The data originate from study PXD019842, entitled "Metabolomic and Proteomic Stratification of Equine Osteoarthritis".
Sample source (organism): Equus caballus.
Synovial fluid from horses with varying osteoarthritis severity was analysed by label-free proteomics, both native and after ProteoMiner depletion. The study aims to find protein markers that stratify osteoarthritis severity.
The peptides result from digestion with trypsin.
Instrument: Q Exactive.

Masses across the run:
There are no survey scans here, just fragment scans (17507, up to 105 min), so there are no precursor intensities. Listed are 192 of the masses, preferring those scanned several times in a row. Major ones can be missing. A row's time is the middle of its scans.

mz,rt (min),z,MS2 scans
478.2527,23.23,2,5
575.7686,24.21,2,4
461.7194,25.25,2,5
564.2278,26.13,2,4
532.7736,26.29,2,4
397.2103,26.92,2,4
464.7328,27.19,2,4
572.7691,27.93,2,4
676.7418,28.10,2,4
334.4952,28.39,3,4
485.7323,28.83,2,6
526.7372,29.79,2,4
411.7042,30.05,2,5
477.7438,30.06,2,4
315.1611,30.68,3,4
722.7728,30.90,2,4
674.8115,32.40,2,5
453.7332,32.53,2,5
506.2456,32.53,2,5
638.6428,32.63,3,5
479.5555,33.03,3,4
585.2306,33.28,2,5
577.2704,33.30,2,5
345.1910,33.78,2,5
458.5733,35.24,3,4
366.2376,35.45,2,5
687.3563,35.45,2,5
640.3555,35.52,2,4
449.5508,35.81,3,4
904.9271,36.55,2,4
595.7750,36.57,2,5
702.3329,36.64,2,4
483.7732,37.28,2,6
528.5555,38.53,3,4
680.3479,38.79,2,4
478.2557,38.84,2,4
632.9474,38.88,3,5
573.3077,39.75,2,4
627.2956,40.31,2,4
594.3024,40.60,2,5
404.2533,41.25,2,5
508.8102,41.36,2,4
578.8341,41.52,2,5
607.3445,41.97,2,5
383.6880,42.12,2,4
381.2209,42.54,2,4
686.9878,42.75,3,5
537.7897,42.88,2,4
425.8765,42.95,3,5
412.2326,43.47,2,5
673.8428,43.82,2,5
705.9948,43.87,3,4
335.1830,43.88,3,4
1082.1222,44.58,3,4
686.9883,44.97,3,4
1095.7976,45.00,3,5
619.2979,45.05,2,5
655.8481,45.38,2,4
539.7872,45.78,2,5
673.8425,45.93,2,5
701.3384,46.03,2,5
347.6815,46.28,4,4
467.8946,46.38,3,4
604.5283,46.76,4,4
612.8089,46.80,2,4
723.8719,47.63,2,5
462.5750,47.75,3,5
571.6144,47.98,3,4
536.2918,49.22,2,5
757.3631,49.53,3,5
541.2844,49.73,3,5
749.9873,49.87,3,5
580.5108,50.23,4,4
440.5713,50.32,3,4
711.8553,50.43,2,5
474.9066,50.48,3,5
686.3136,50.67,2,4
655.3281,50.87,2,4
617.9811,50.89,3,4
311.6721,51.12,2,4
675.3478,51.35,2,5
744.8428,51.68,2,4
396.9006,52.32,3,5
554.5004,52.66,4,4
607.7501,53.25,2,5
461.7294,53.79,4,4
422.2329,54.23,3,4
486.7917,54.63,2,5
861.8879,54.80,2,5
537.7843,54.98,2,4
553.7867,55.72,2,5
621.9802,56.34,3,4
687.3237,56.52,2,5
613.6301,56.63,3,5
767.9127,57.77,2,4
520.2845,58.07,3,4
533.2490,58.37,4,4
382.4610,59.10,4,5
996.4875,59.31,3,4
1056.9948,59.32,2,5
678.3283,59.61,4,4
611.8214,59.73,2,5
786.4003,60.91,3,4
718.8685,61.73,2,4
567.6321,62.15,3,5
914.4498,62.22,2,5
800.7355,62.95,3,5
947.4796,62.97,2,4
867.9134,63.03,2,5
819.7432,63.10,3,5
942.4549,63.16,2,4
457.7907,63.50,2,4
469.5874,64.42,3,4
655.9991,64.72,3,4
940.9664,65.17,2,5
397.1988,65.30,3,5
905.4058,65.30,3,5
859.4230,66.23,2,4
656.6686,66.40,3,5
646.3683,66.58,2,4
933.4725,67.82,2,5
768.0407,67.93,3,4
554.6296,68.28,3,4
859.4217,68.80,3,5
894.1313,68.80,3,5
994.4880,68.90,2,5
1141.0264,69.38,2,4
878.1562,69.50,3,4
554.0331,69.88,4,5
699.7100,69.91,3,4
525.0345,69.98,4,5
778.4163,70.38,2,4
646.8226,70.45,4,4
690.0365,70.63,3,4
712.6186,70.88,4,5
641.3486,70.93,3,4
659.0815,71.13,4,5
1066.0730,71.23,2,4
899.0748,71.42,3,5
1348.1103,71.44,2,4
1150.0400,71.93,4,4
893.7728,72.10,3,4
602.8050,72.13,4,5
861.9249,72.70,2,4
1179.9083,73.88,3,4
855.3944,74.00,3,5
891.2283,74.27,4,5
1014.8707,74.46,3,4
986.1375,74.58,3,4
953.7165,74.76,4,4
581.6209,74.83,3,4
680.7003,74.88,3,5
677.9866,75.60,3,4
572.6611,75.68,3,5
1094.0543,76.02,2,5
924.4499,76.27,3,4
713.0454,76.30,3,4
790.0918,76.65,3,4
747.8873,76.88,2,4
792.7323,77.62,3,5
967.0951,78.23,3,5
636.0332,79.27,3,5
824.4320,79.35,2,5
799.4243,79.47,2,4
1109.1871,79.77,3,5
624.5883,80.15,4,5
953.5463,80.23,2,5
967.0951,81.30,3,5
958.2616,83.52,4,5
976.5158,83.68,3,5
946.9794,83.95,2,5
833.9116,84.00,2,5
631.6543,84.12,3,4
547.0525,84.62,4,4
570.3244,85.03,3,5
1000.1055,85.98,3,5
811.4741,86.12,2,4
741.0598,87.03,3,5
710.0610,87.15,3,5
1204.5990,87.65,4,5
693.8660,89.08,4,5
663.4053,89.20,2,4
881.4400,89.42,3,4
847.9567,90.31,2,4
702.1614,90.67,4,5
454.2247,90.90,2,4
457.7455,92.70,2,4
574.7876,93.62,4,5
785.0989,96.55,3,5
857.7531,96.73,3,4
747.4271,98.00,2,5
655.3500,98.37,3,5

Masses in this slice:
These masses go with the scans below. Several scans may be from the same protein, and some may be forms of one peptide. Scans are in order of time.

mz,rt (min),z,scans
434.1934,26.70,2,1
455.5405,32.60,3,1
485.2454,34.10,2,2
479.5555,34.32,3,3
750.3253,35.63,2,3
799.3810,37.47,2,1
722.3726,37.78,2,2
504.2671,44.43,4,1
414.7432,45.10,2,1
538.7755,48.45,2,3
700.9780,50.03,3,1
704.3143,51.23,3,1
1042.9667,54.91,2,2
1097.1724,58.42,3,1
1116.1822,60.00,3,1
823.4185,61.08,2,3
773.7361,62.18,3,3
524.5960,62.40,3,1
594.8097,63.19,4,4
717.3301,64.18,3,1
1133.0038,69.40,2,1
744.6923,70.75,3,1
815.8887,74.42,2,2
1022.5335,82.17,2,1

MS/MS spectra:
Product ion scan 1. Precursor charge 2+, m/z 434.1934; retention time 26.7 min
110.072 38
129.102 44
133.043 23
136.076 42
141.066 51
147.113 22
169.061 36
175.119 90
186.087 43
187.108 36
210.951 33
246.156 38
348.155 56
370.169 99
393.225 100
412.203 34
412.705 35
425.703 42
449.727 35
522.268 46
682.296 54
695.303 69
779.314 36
Peptide candidates:
#1 ANC[Carbamidomethyl]EFAR, probability 0.99
From: Transcobalamin-2 (TCN2, A0A9L0TR27)
Matched peaks: immonium C(cam) 133.043; b2-NH3 169.061; y1 175.119; b2 186.087; y2 246.156; int EFA 348.155; y3 393.225; y4 522.268; y5 682.296; y6-NH3 779.314

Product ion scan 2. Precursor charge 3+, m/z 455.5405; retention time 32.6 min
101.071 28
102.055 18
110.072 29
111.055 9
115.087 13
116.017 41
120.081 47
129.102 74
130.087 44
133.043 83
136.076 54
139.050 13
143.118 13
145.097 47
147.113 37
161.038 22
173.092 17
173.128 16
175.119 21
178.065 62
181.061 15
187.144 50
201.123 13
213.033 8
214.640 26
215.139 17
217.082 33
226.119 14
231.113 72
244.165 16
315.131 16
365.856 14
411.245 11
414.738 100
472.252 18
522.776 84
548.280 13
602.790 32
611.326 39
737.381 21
Peptide candidates:
#1 C[Carbamidomethyl]C[Carbamidomethyl]TDSLAERRP, probability 0.99
From: Albumin (ALB, P35747)
Matched peaks: immonium E 102.055; a1 133.043; y3++ 214.640; y3-NH3 411.245; y7++ 414.738; y8++ 472.252; y9++ 522.776; y10++ 602.790; y5-NH3 611.326

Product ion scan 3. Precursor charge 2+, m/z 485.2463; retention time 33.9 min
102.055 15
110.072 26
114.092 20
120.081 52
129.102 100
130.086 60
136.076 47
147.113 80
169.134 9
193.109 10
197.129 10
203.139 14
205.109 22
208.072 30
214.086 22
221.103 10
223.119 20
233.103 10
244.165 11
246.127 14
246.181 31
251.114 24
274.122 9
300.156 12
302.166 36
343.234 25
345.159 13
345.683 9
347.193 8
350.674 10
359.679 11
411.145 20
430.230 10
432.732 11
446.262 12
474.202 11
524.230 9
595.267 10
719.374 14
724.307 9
Peptide candidates:
#1 [Delta:H(2)C(2)]-SHC[Carbamidomethyl]IAEVK, probability 0.85
From: Albumin (ALB, P35747)
Matched peaks: immonium E 102.055; immonium H 110.072; y1-H2O 129.102; y1-NH3 130.086; y1 147.113; a2 223.119; b2-H2O 233.103; y2 246.181; b2 251.114; int AEV 300.156; int C[Carbamidomethyl]IA 345.159; b3 411.145; y4 446.262; int C[Carbamidomethyl]IAE 474.202; b4 524.230; b5 595.267; y6 719.374; b6 724.307

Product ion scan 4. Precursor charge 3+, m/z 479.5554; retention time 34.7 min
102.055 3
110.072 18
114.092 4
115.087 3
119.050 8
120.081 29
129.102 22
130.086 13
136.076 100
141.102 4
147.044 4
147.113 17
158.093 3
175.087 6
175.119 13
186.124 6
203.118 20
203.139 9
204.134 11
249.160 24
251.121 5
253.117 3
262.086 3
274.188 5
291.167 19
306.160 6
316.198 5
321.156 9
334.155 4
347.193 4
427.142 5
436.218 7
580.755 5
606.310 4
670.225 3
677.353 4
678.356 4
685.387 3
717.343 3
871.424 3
Peptide candidates:
#1 YIC[Carbamidomethyl]EHQDSISGK, probability 0.99
From: Albumin (ALB, P35747)
Matched peaks: immonium E 102.055; immonium H 110.072; y1-H2O 129.102; y1-NH3 130.086; immonium Y 136.076; y1 147.113; y2-H2O 186.124; y2 204.134; a2 249.160; y3 291.167; int C[Carbamidomethyl]EH 427.142; y8++ 436.218; y10++ 580.755; y6 606.310; y7-NH3 717.343; y8 871.424

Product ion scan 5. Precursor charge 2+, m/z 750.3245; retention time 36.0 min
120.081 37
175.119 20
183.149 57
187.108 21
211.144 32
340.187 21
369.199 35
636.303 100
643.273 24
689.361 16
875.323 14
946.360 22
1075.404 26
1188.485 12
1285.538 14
Peptide candidates:
#1 DVPLEAC[Carbamidomethyl]C[Carbamidomethyl]ADGHR, probability 0.99
From: Fibulin-1 (FBLN1, A0A3Q2GXX5)
Matched peaks: y1 175.119; int PL-CO 183.149; a2 187.108; int PL 211.144; int PLE 340.187; y3 369.199; y11++ 643.273; y7 875.323; y8 946.360; y9 1075.404; y11 1285.538

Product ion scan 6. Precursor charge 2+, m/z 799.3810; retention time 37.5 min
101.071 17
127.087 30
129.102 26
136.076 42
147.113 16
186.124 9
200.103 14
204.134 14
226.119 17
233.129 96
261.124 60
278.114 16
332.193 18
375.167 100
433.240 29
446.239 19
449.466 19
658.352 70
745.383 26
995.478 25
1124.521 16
Peptide candidates:
#1 PYNVESYSPQTQGK, probability 0.99
From: Complement component C8 beta chain (C8B, A0A3Q2LBD1)
Matched peaks: immonium Q 101.071; y1-H2O 129.102; immonium Y 136.076; y1 147.113; y2-H2O 186.124; y2 204.134; int PQ 226.119; a2 233.129; b2 261.124; int YN 278.114; y3 332.193; b3 375.167; y4 433.240; y6 658.352; y7 745.383; y9 995.478; y10 1124.521

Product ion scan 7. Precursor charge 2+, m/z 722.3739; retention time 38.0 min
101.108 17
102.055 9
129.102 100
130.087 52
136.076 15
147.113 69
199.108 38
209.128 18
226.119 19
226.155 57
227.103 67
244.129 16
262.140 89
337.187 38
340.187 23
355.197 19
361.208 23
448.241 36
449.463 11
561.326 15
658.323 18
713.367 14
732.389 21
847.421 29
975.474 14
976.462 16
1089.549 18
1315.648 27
Peptide candidates:
#1 KPEIEN[Deamidated]GNLSVDK, probability 0.98
From: Sushi domain-containing protein (LOC106783161, F6YWC0)
Matched peaks: a1 101.108; immonium E 102.055; y1-H2O 129.102; y1-NH3 130.087; y1 147.113; int PE-CO 199.108; b2-NH3 209.128; b2 226.155; int PE 227.103; y2-H2O 244.129; y2 262.140; b3-H2O 337.187; int PEI 340.187; b3 355.197; y3 361.208; y4 448.241; y5 561.326; y12++ 658.323; precursor-H2O++ 713.367; y7 732.389; y8 847.421; y9 976.462; y10 1089.549; y12 1315.648

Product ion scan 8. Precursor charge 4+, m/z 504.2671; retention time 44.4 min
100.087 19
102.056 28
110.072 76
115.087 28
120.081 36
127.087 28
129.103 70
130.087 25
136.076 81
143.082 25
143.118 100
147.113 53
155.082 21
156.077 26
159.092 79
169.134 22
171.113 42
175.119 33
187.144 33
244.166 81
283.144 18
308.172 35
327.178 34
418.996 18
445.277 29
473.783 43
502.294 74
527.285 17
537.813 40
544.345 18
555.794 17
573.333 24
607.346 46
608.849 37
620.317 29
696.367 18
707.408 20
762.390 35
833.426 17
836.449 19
Peptide candidates:
#1 VAHPNTAAAAGPVVRPC[Carbamidomethyl]P[Oxidation]GR, probability 0.35
From: Alpha-2-HS-glycoprotein (AHSG, A0A5F5Q0V8), if the peptide is right
Matched peaks: immonium H 110.072; a2 143.118; b2 171.113; y1 175.119; b3 308.172; y3-H2O 327.178; y9++ 527.285; y10++ 555.794; b6 620.317; b8 762.390; b9 833.426

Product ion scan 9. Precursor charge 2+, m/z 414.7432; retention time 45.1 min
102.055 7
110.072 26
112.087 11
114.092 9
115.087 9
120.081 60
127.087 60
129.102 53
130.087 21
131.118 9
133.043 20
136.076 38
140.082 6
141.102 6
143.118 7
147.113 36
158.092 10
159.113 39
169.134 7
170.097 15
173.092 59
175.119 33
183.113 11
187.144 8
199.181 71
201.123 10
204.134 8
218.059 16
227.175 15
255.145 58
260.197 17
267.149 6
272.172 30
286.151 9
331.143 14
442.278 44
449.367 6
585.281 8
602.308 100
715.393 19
Peptide candidates:
#1 LIC[Carbamidomethyl]GLPR, probability 0.98
From: Inactive serine/threonine-protein kinase TEX14 (TEX14, F7C8B0)
Matched peaks: immonium R-NH3 112.087; immonium C(cam) 133.043; y1-NH3 158.092; y1 175.119; a2 199.181; b2 227.175; y2-NH3 255.145; y2 272.172; int IC[Carbamidomethyl]G 331.143; y4 442.278; y5-NH3 585.281; y5 602.308; y6 715.393

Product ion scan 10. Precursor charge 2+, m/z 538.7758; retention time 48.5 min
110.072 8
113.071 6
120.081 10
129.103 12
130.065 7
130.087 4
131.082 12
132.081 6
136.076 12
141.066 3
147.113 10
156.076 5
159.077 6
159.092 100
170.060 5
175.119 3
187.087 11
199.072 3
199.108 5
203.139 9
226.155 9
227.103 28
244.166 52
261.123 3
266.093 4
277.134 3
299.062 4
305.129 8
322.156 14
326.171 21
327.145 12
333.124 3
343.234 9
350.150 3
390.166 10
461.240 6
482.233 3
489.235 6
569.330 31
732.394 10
Peptide candidates:
#1 GTWYPEVPK, probability 0.99
From: Sushi domain-containing protein (LOC106783161, F6YWC0)
Matched peaks: y1-H2O 129.103; y1-NH3 130.087; a2 131.082; immonium Y 136.076; b2-H2O 141.066; y1 147.113; b2 159.077; immonium W 159.092; int PE-CO 199.108; y2-H2O 226.155; int PE 227.103; y2 244.166; int YP 261.123; int WY-CO 322.156; int PEV 326.171; b3-H2O 327.145; y3 343.234; int WY 350.150; int YPE 390.166; int YPEV 489.235; y5 569.330; y6 732.394

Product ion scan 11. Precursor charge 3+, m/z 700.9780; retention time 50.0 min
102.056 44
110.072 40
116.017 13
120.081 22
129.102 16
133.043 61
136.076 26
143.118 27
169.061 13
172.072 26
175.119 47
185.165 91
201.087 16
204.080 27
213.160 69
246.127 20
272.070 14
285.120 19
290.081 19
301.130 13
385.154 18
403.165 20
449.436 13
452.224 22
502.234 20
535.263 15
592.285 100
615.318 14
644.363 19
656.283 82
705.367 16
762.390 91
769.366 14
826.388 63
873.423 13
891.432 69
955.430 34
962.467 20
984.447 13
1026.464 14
Peptide candidates:
#1 LVEC[Carbamidomethyl]LEGNC[Carbamidomethyl]AEGLGM[Oxidation]NYR, probability 0.99
From: Prothrombin (F2, F7BFJ1)
Matched peaks: immonium E 102.056; immonium C(cam) 133.043; immonium Y 136.076; y1 175.119; a2 185.165; b2 213.160; int EC[Carbamidomethyl]L-H2O 385.154; int EC[Carbamidomethyl]L 403.165; y3 452.224; b4 502.234; y4-CH4SO 535.263; y5-CH4SO 592.285; b5 615.318; y5 656.283; y6-CH4SO 705.367; y7-CH4SO 762.390; y6 769.366; y7 826.388; y8-CH4SO 891.432; y8 955.430; y9-CH4SO 962.467; y9 1026.464

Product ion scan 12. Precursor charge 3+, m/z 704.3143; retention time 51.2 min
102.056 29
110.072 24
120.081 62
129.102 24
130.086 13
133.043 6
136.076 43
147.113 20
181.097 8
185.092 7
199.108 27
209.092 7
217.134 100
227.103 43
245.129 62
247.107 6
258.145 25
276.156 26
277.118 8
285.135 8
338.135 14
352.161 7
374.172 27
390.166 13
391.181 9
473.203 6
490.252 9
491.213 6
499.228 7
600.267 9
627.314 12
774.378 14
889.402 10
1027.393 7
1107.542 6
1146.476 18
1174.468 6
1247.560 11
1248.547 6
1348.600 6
Peptide candidates:
#1 PFEPEYTTEQDFHVDEK, probability 0.99
From: Alpha-1-antiproteinase 2 (P38029)
Matched peaks: immonium E 102.056; immonium H 110.072; immonium F 120.081; y1-H2O 129.102; y1-NH3 130.086; immonium Y 136.076; y1 147.113; int EP-CO 199.108; int EP-H2O 209.092; a2 217.134; int EP 227.103; b2 245.129; y2-H2O 258.145; y2 276.156; int FE 277.118; int FH 285.135; int HVD 352.161; b3 374.172; int PEY 390.166; y3 391.181; y4 490.252; int PEYT 491.213; int DFHV 499.228; b5 600.267; y5 627.314; y6 774.378; y7 889.402; y10 1247.560; y11 1348.600

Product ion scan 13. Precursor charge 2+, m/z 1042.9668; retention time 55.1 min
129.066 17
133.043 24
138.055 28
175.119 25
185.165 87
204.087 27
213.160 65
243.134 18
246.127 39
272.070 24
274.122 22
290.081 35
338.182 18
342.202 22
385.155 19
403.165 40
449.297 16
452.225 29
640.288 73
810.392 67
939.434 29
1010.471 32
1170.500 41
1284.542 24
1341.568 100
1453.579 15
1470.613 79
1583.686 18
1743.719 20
Relative to scan 11, this peptide measures about 15.99 Da lighter. The peaks in common include that scan's b2, y1 and y3. Moved by the same mass: that scan's y5 to 640.288, y7 to 810.392, y8 to 939.434, y9 to 1010.471.
Peptide candidates:
#1 LVEC[Carbamidomethyl]LEGNC[Carbamidomethyl]AEGLGMNYR, probability 0.99
From: Prothrombin (F2, F7BFJ1)
Matched peaks: immonium C(cam) 133.043; y1 175.119; a2 185.165; b2 213.160; int LE 243.134; int C[Carbamidomethyl]L-CO 246.127; int EC[Carbamidomethyl]-H2O 272.070; int C[Carbamidomethyl]L 274.122; int EC[Carbamidomethyl] 290.081; y2 338.182; b3 342.202; int EC[Carbamidomethyl]L-H2O 385.155; int EC[Carbamidomethyl]L 403.165; y3 452.225; y5 640.288; y7 810.392; y8 939.434; y9 1010.471; y10 1170.500; y11 1284.542; y12 1341.568; y13-NH3 1453.579; y13 1470.613; y14 1583.686; y15 1743.719

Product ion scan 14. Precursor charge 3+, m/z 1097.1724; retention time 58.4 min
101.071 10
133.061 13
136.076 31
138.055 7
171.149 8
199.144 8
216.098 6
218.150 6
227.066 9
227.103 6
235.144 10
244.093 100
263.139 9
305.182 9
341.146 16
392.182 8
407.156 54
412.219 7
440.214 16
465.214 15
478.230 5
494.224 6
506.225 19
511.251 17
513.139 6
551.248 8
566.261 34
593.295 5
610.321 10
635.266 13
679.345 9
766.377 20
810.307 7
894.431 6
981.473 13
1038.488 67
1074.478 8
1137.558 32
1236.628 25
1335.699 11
Peptide candidates:
#1 DQYVEPENVAVQC[Carbamidomethyl]DSGYVVVGSQSITC[Carbamidomethyl]SAK, probability 0.99
From: Sushi domain-containing protein (LOC106783161, F6YWC0)
Matched peaks: immonium Q 101.071; immonium Y 136.076; int VV-CO 171.149; int VV 199.144; a2 216.098; y2 218.150; b2-NH3 227.066; int EP 227.103; int YV-CO 235.144; b2 244.093; int YV 263.139; y3 305.182; int PEN 341.146; int YVE 392.182; b3 407.156; int PENV 440.214; y4 465.214; a4 478.230; b4 506.225; int PENVA 511.251; y5 566.261; int PENVAV 610.321; b5 635.266; y6 679.345; y7 766.377; y8 894.431; y9 981.473; y10 1038.488; b9 1074.478; y11 1137.558; y12 1236.628; y13 1335.699

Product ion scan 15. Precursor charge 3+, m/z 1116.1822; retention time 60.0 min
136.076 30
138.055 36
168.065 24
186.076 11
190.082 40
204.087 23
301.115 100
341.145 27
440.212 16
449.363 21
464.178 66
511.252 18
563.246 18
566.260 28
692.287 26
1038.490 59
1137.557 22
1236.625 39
Peptide candidates:
#1 [Carbamidomethyl]-DQYVEPENVAVQC[Carbamidomethyl]DSGYVVVGSQSITC[Carbamidomethyl]SAK, probability 0.35
From: Sushi domain-containing protein (LOC106783161, F6YWC0), if the peptide is right
Matched peaks: immonium Y 136.076; b2 301.115; int PEN 341.145; int PENV 440.212; b3 464.178; int PENVA 511.252; b4 563.246; y5 566.260; b5 692.287; y10 1038.490; y11 1137.557; y12 1236.625

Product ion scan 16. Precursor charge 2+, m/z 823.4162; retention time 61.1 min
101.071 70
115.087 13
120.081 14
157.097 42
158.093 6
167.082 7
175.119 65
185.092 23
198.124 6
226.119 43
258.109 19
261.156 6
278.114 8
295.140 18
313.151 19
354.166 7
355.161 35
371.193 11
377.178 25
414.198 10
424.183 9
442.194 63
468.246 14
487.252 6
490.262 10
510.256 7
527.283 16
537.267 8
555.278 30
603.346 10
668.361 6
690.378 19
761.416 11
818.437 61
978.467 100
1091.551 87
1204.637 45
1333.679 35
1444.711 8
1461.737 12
Peptide candidates:
#1 SPQELLC[Carbamidomethyl]GASLISDR, probability 0.99
From: Prothrombin (F2, F7BFJ1)
Matched peaks: immonium Q 101.071; a2 157.097; y1-NH3 158.093; b2-H2O 167.082; y1 175.119; b2 185.092; int PQ-CO 198.124; int PQ 226.119; int QE 258.109; b3-H2O 295.140; b3 313.151; int PQE 355.161; int QEL 371.193; y3 377.178; a4 414.198; b4-H2O 424.183; b4 442.194; int PQEL 468.246; y4 490.262; a5 527.283; b5-H2O 537.267; b5 555.278; y5 603.346; b6 668.361; y6 690.378; y7 761.416; y8 818.437; y9 978.467; y10 1091.551; y11 1204.637; y12 1333.679; y13-NH3 1444.711; y13 1461.737

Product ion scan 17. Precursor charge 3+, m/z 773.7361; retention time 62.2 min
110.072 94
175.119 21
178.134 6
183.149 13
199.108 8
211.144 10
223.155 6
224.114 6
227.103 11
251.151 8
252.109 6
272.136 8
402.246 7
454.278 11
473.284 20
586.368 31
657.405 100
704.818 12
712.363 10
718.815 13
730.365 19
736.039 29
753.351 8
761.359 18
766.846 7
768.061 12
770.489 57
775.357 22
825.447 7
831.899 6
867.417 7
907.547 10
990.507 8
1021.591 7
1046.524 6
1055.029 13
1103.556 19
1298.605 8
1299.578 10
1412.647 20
Peptide candidates:
#1 LPESERLPC[Carbamidomethyl]SENHLALALNR, probability 0.99
From: Albumin (ALB, P35747)
Matched peaks: immonium H 110.072; y1 175.119; a2 183.149; int PE-CO 199.108; b2 211.144; int HL-CO 223.155; int NH-CO 224.114; int PE 227.103; int HL 251.151; int NH 252.109; y2-NH3 272.136; y3 402.246; y8++ 454.278; y4 473.284; y5 586.368; y6 657.405; b6 712.363; y19+++ 736.039; b13-NH3++ 766.846; precursor-NH3+++ 768.061; y7 770.489; b13++ 775.357; b7 825.447; b14++ 831.899; b15++ 867.417; y8 907.547; y17++ 990.507; y9 1021.591; y18-NH3++ 1046.524; y18++ 1055.029; y19++ 1103.556; b11 1298.605; b12 1412.647

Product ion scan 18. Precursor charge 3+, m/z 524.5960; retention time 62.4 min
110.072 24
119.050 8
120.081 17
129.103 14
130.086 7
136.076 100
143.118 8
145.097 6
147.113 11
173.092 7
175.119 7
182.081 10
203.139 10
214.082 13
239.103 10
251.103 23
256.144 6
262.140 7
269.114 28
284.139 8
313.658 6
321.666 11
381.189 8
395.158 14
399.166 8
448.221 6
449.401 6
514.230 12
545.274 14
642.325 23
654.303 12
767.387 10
Peptide candidates:
#1 TAAHC[Carbamidomethyl]LLYPPWDK, probability 0.99
From: Prothrombin (F2, F7BFJ1)
Matched peaks: immonium H 110.072; y1-H2O 129.103; y1-NH3 130.086; immonium Y 136.076; a2 145.097; y1 147.113; b2 173.092; int PW-CO 256.144; y2 262.140; int PW 284.139; y5++ 321.666; b4 381.189; int PWD 399.166; y3 448.221; y4 545.274; y5 642.325; b6 654.303; b7 767.387

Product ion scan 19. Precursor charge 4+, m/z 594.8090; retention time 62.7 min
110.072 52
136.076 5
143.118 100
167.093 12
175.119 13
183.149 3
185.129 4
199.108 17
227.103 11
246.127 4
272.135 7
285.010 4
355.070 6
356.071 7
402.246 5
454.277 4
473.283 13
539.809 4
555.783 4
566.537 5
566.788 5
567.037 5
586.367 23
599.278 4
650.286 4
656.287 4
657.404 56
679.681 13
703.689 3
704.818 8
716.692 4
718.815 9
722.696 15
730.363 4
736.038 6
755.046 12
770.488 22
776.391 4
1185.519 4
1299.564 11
Peptide candidates:
#1 LPESERLPC[Carbamidomethyl]SENH[Carbamidomethyl]LALALNR, probability 0.35
#2 [Carbamidomethyl]-LPESERLPC[Carbamidomethyl]SENHLALALNR, probability 0.30
#3 LPESERLPC[Carbamidomethyl]SE[Carbamidomethyl]NHLALALNR, probability 0.10
The fragments leave the site open.
From: Albumin (ALB, P35747), if the peptide is right
Matched peaks (top candidate): immonium H 110.072; y1 175.119; a2 183.149; int LA 185.129; int PE-CO 199.108; int PE 227.103; y2-NH3 272.135; y3 402.246; y4 473.283; y9++ 539.809; y19++++ 566.537; y19++++ 13C 566.788; y19++++ 13C2 567.037; y5 586.367; int PESER 599.278; y6 657.404; y17+++ 679.681; y18+++ 722.696; y19+++ 755.046; y7 770.488; y13++ 776.391

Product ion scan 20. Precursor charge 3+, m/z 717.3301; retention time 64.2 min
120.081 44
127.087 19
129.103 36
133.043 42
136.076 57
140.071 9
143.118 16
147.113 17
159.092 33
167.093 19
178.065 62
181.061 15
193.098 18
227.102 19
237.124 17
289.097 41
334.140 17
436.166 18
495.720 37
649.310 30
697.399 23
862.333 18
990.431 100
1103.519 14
Peptide candidates:
#1 C[Carbamidomethyl]QFFTYSLLPEDC[Carbamidomethyl]RGEK, probability 0.90
From: Kallikrein B1 (KLKB1, A0A9L0S4R5)
Matched peaks: immonium F 120.081; y1-H2O 129.103; a1 133.043; immonium Y 136.076; y1 147.113; y3++ 167.093; int PE 227.102; b2 289.097; b3 436.166; y8++ 495.720; y5 649.310; y8 990.431; y9 1103.519

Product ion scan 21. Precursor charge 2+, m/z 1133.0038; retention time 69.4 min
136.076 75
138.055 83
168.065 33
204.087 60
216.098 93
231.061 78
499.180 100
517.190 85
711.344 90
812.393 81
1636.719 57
Peptide candidates:
#1 DDANTIYTNC[Carbamidomethyl]WVTGWGYTK, probability 0.60
From: Kallikrein B1 (KLKB1, A0A9L0S4R5), if the peptide is right
Matched peaks: immonium Y 136.076; int NT 216.098; b2 231.061; b5-H2O 499.180; b5 517.190; y6 711.344; y7 812.393

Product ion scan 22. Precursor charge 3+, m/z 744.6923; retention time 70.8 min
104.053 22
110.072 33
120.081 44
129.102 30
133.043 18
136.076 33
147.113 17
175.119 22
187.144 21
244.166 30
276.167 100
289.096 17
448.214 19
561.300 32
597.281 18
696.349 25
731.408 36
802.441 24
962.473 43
Peptide candidates:
#1 TMHNLVSENMLC[Carbamidomethyl]AGILGDTR, probability 0.90
From: Vitamin K-dependent protein C (PROC, A0A5F5PZL5)
Matched peaks: immonium M 104.053; immonium H 110.072; immonium C(cam) 133.043; y1 175.119; y2 276.167; int C[Carbamidomethyl]AG 289.096; y4 448.214; y5 561.300; b5 597.281; b6 696.349; y7 731.408; y8 802.441; y9 962.473

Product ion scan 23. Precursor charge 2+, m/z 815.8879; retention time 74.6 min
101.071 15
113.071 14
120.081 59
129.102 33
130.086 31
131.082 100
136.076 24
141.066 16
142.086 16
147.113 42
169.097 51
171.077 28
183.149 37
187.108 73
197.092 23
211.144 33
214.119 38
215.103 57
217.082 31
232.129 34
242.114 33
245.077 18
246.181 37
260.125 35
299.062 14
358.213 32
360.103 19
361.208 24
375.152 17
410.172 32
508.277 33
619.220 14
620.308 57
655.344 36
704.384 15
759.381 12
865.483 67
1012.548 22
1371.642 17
Peptide candidates:
#1 [Carbamidomethyl]-TTDEDFPLFFDVK, probability 0.70
From: Prothrombin (F2, F7BFJ1), if the peptide is right
Matched peaks: immonium F 120.081; y1-H2O 129.102; y1-NH3 130.086; a1 131.082; y1 147.113; int PL-CO 183.149; int DV-CO 187.108; int PL 211.144; int DV 215.103; int TD 217.082; a2 232.129; b2-H2O 242.114; int DE 245.077; y2 246.181; b2 260.125; int FPL 358.213; int DED 360.103; y3 361.208; b3 375.152; int FFD 410.172; y4 508.277; b5 619.220; int PLFFD 620.308; y5 655.344; y7 865.483; y8 1012.548; y11 1371.642

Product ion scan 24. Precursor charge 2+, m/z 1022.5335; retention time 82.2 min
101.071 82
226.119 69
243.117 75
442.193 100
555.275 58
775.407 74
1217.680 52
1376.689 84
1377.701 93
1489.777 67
Relative to scan 16, the neutral mass is about 398.23 Da heavier. The peaks in common include scan 16's b4 and b5. Shifted by that mass: that scan's y3 to 775.407 (y6 here), y9 to 1376.689 (y12 here), y10 to 1489.777 (y13 here).
Peptide candidates:
#1 SPQELLC[Carbamidomethyl]GASLISDRWVL, probability 0.60
From: Prothrombin (F2, F7BFJ1), if the peptide is right
Matched peaks: immonium Q 101.071; int PQ 226.119; b4 442.193; b5 555.275; y6 775.407; y12 1376.689; y12 13C 1377.701; y13 1489.777

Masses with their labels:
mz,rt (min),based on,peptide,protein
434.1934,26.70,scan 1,ANC[Carbamidomethyl]EFAR,TCN2
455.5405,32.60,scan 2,C[Carbamidomethyl]C[Carbamidomethyl]TDSLAERRP,ALB
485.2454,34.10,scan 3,[Delta:H(2)C(2)]-SHC[Carbamidomethyl]IAEVK,ALB
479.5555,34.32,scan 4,YIC[Carbamidomethyl]EHQDSISGK,ALB
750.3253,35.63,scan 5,DVPLEAC[Carbamidomethyl]C[Carbamidomethyl]ADGHR,FBLN1
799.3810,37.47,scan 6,PYNVESYSPQTQGK,C8B
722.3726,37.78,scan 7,KPEIEN[Deamidated]GNLSVDK,Sushi domain-containing protein (F6YWC0)
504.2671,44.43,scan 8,VAHPNTAAAAGPVVRPC[Carbamidomethyl]P[Oxidation]GR (only a guess),"AHSG, if the peptide is right"
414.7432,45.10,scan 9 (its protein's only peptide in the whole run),LIC[Carbamidomethyl]GLPR,TEX14 (rests on one peptide)
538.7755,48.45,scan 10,GTWYPEVPK,Sushi domain-containing protein (F6YWC0)
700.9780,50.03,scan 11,LVEC[Carbamidomethyl]LEGNC[Carbamidomethyl]AEGLGM[Oxidation]NYR,Prothrombin (F7BFJ1)
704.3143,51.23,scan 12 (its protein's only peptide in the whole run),PFEPEYTTEQDFHVDEK,Alpha-1-antiproteinase 2 (P38029) (rests on one peptide)
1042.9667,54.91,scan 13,LVEC[Carbamidomethyl]LEGNC[Carbamidomethyl]AEGLGMNYR,Prothrombin (F7BFJ1)
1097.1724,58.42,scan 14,DQYVEPENVAVQC[Carbamidomethyl]DSGYVVVGSQSITC[Carbamidomethyl]SAK,Sushi domain-containing protein (F6YWC0)
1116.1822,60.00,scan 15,[Carbamidomethyl]-DQYVEPENVAVQC[Carbamidomethyl]DSGYVVVGSQSITC[Carbamidomethyl]SAK (only a guess),"Sushi domain-containing protein (F6YWC0), if the peptide is right"
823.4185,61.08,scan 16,SPQELLC[Carbamidomethyl]GASLISDR,Prothrombin (F7BFJ1)
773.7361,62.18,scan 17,LPESERLPC[Carbamidomethyl]SENHLALALNR,ALB
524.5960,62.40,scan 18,TAAHC[Carbamidomethyl]LLYPPWDK,Prothrombin (F7BFJ1)
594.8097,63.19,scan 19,LPESERLPC[Carbamidomethyl]SENH[Carbamidomethyl]LALALNR (only a guess),"ALB, if the peptide is right"
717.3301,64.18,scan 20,C[Carbamidomethyl]QFFTYSLLPEDC[Carbamidomethyl]RGEK,KLKB1
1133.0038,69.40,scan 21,DDANTIYTNC[Carbamidomethyl]WVTGWGYTK (uncertain),"KLKB1, if the peptide is right"
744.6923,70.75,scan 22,TMHNLVSENMLC[Carbamidomethyl]AGILGDTR,PROC
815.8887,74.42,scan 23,[Carbamidomethyl]-TTDEDFPLFFDVK (uncertain),"Prothrombin (F7BFJ1), if the peptide is right"
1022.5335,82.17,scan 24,SPQELLC[Carbamidomethyl]GASLISDRWVL (uncertain),"Prothrombin (F7BFJ1), if the peptide is right"

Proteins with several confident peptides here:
- Scans 2, 3, 4 and 17: 4 peptides of Albumin (ALB, P35747). These scans cover residues 286-297, 310-317, 463-482 and 499-509 of its 607 residues. Scan 19 may belong here too.
- Scans 7, 10 and 14: 3 peptides of Sushi domain-containing protein (LOC106783161, F6YWC0). These scans cover residues 94-145 of its 193 residues. Scan 15 may belong here too.
- Scans 11, 13, 16 and 18: 3 peptides of Prothrombin (F2, F7BFJ1). These scans cover residues 101-118, 385-399 and 403-415 of its 622 residues. Scans 23 and 24 may belong here too.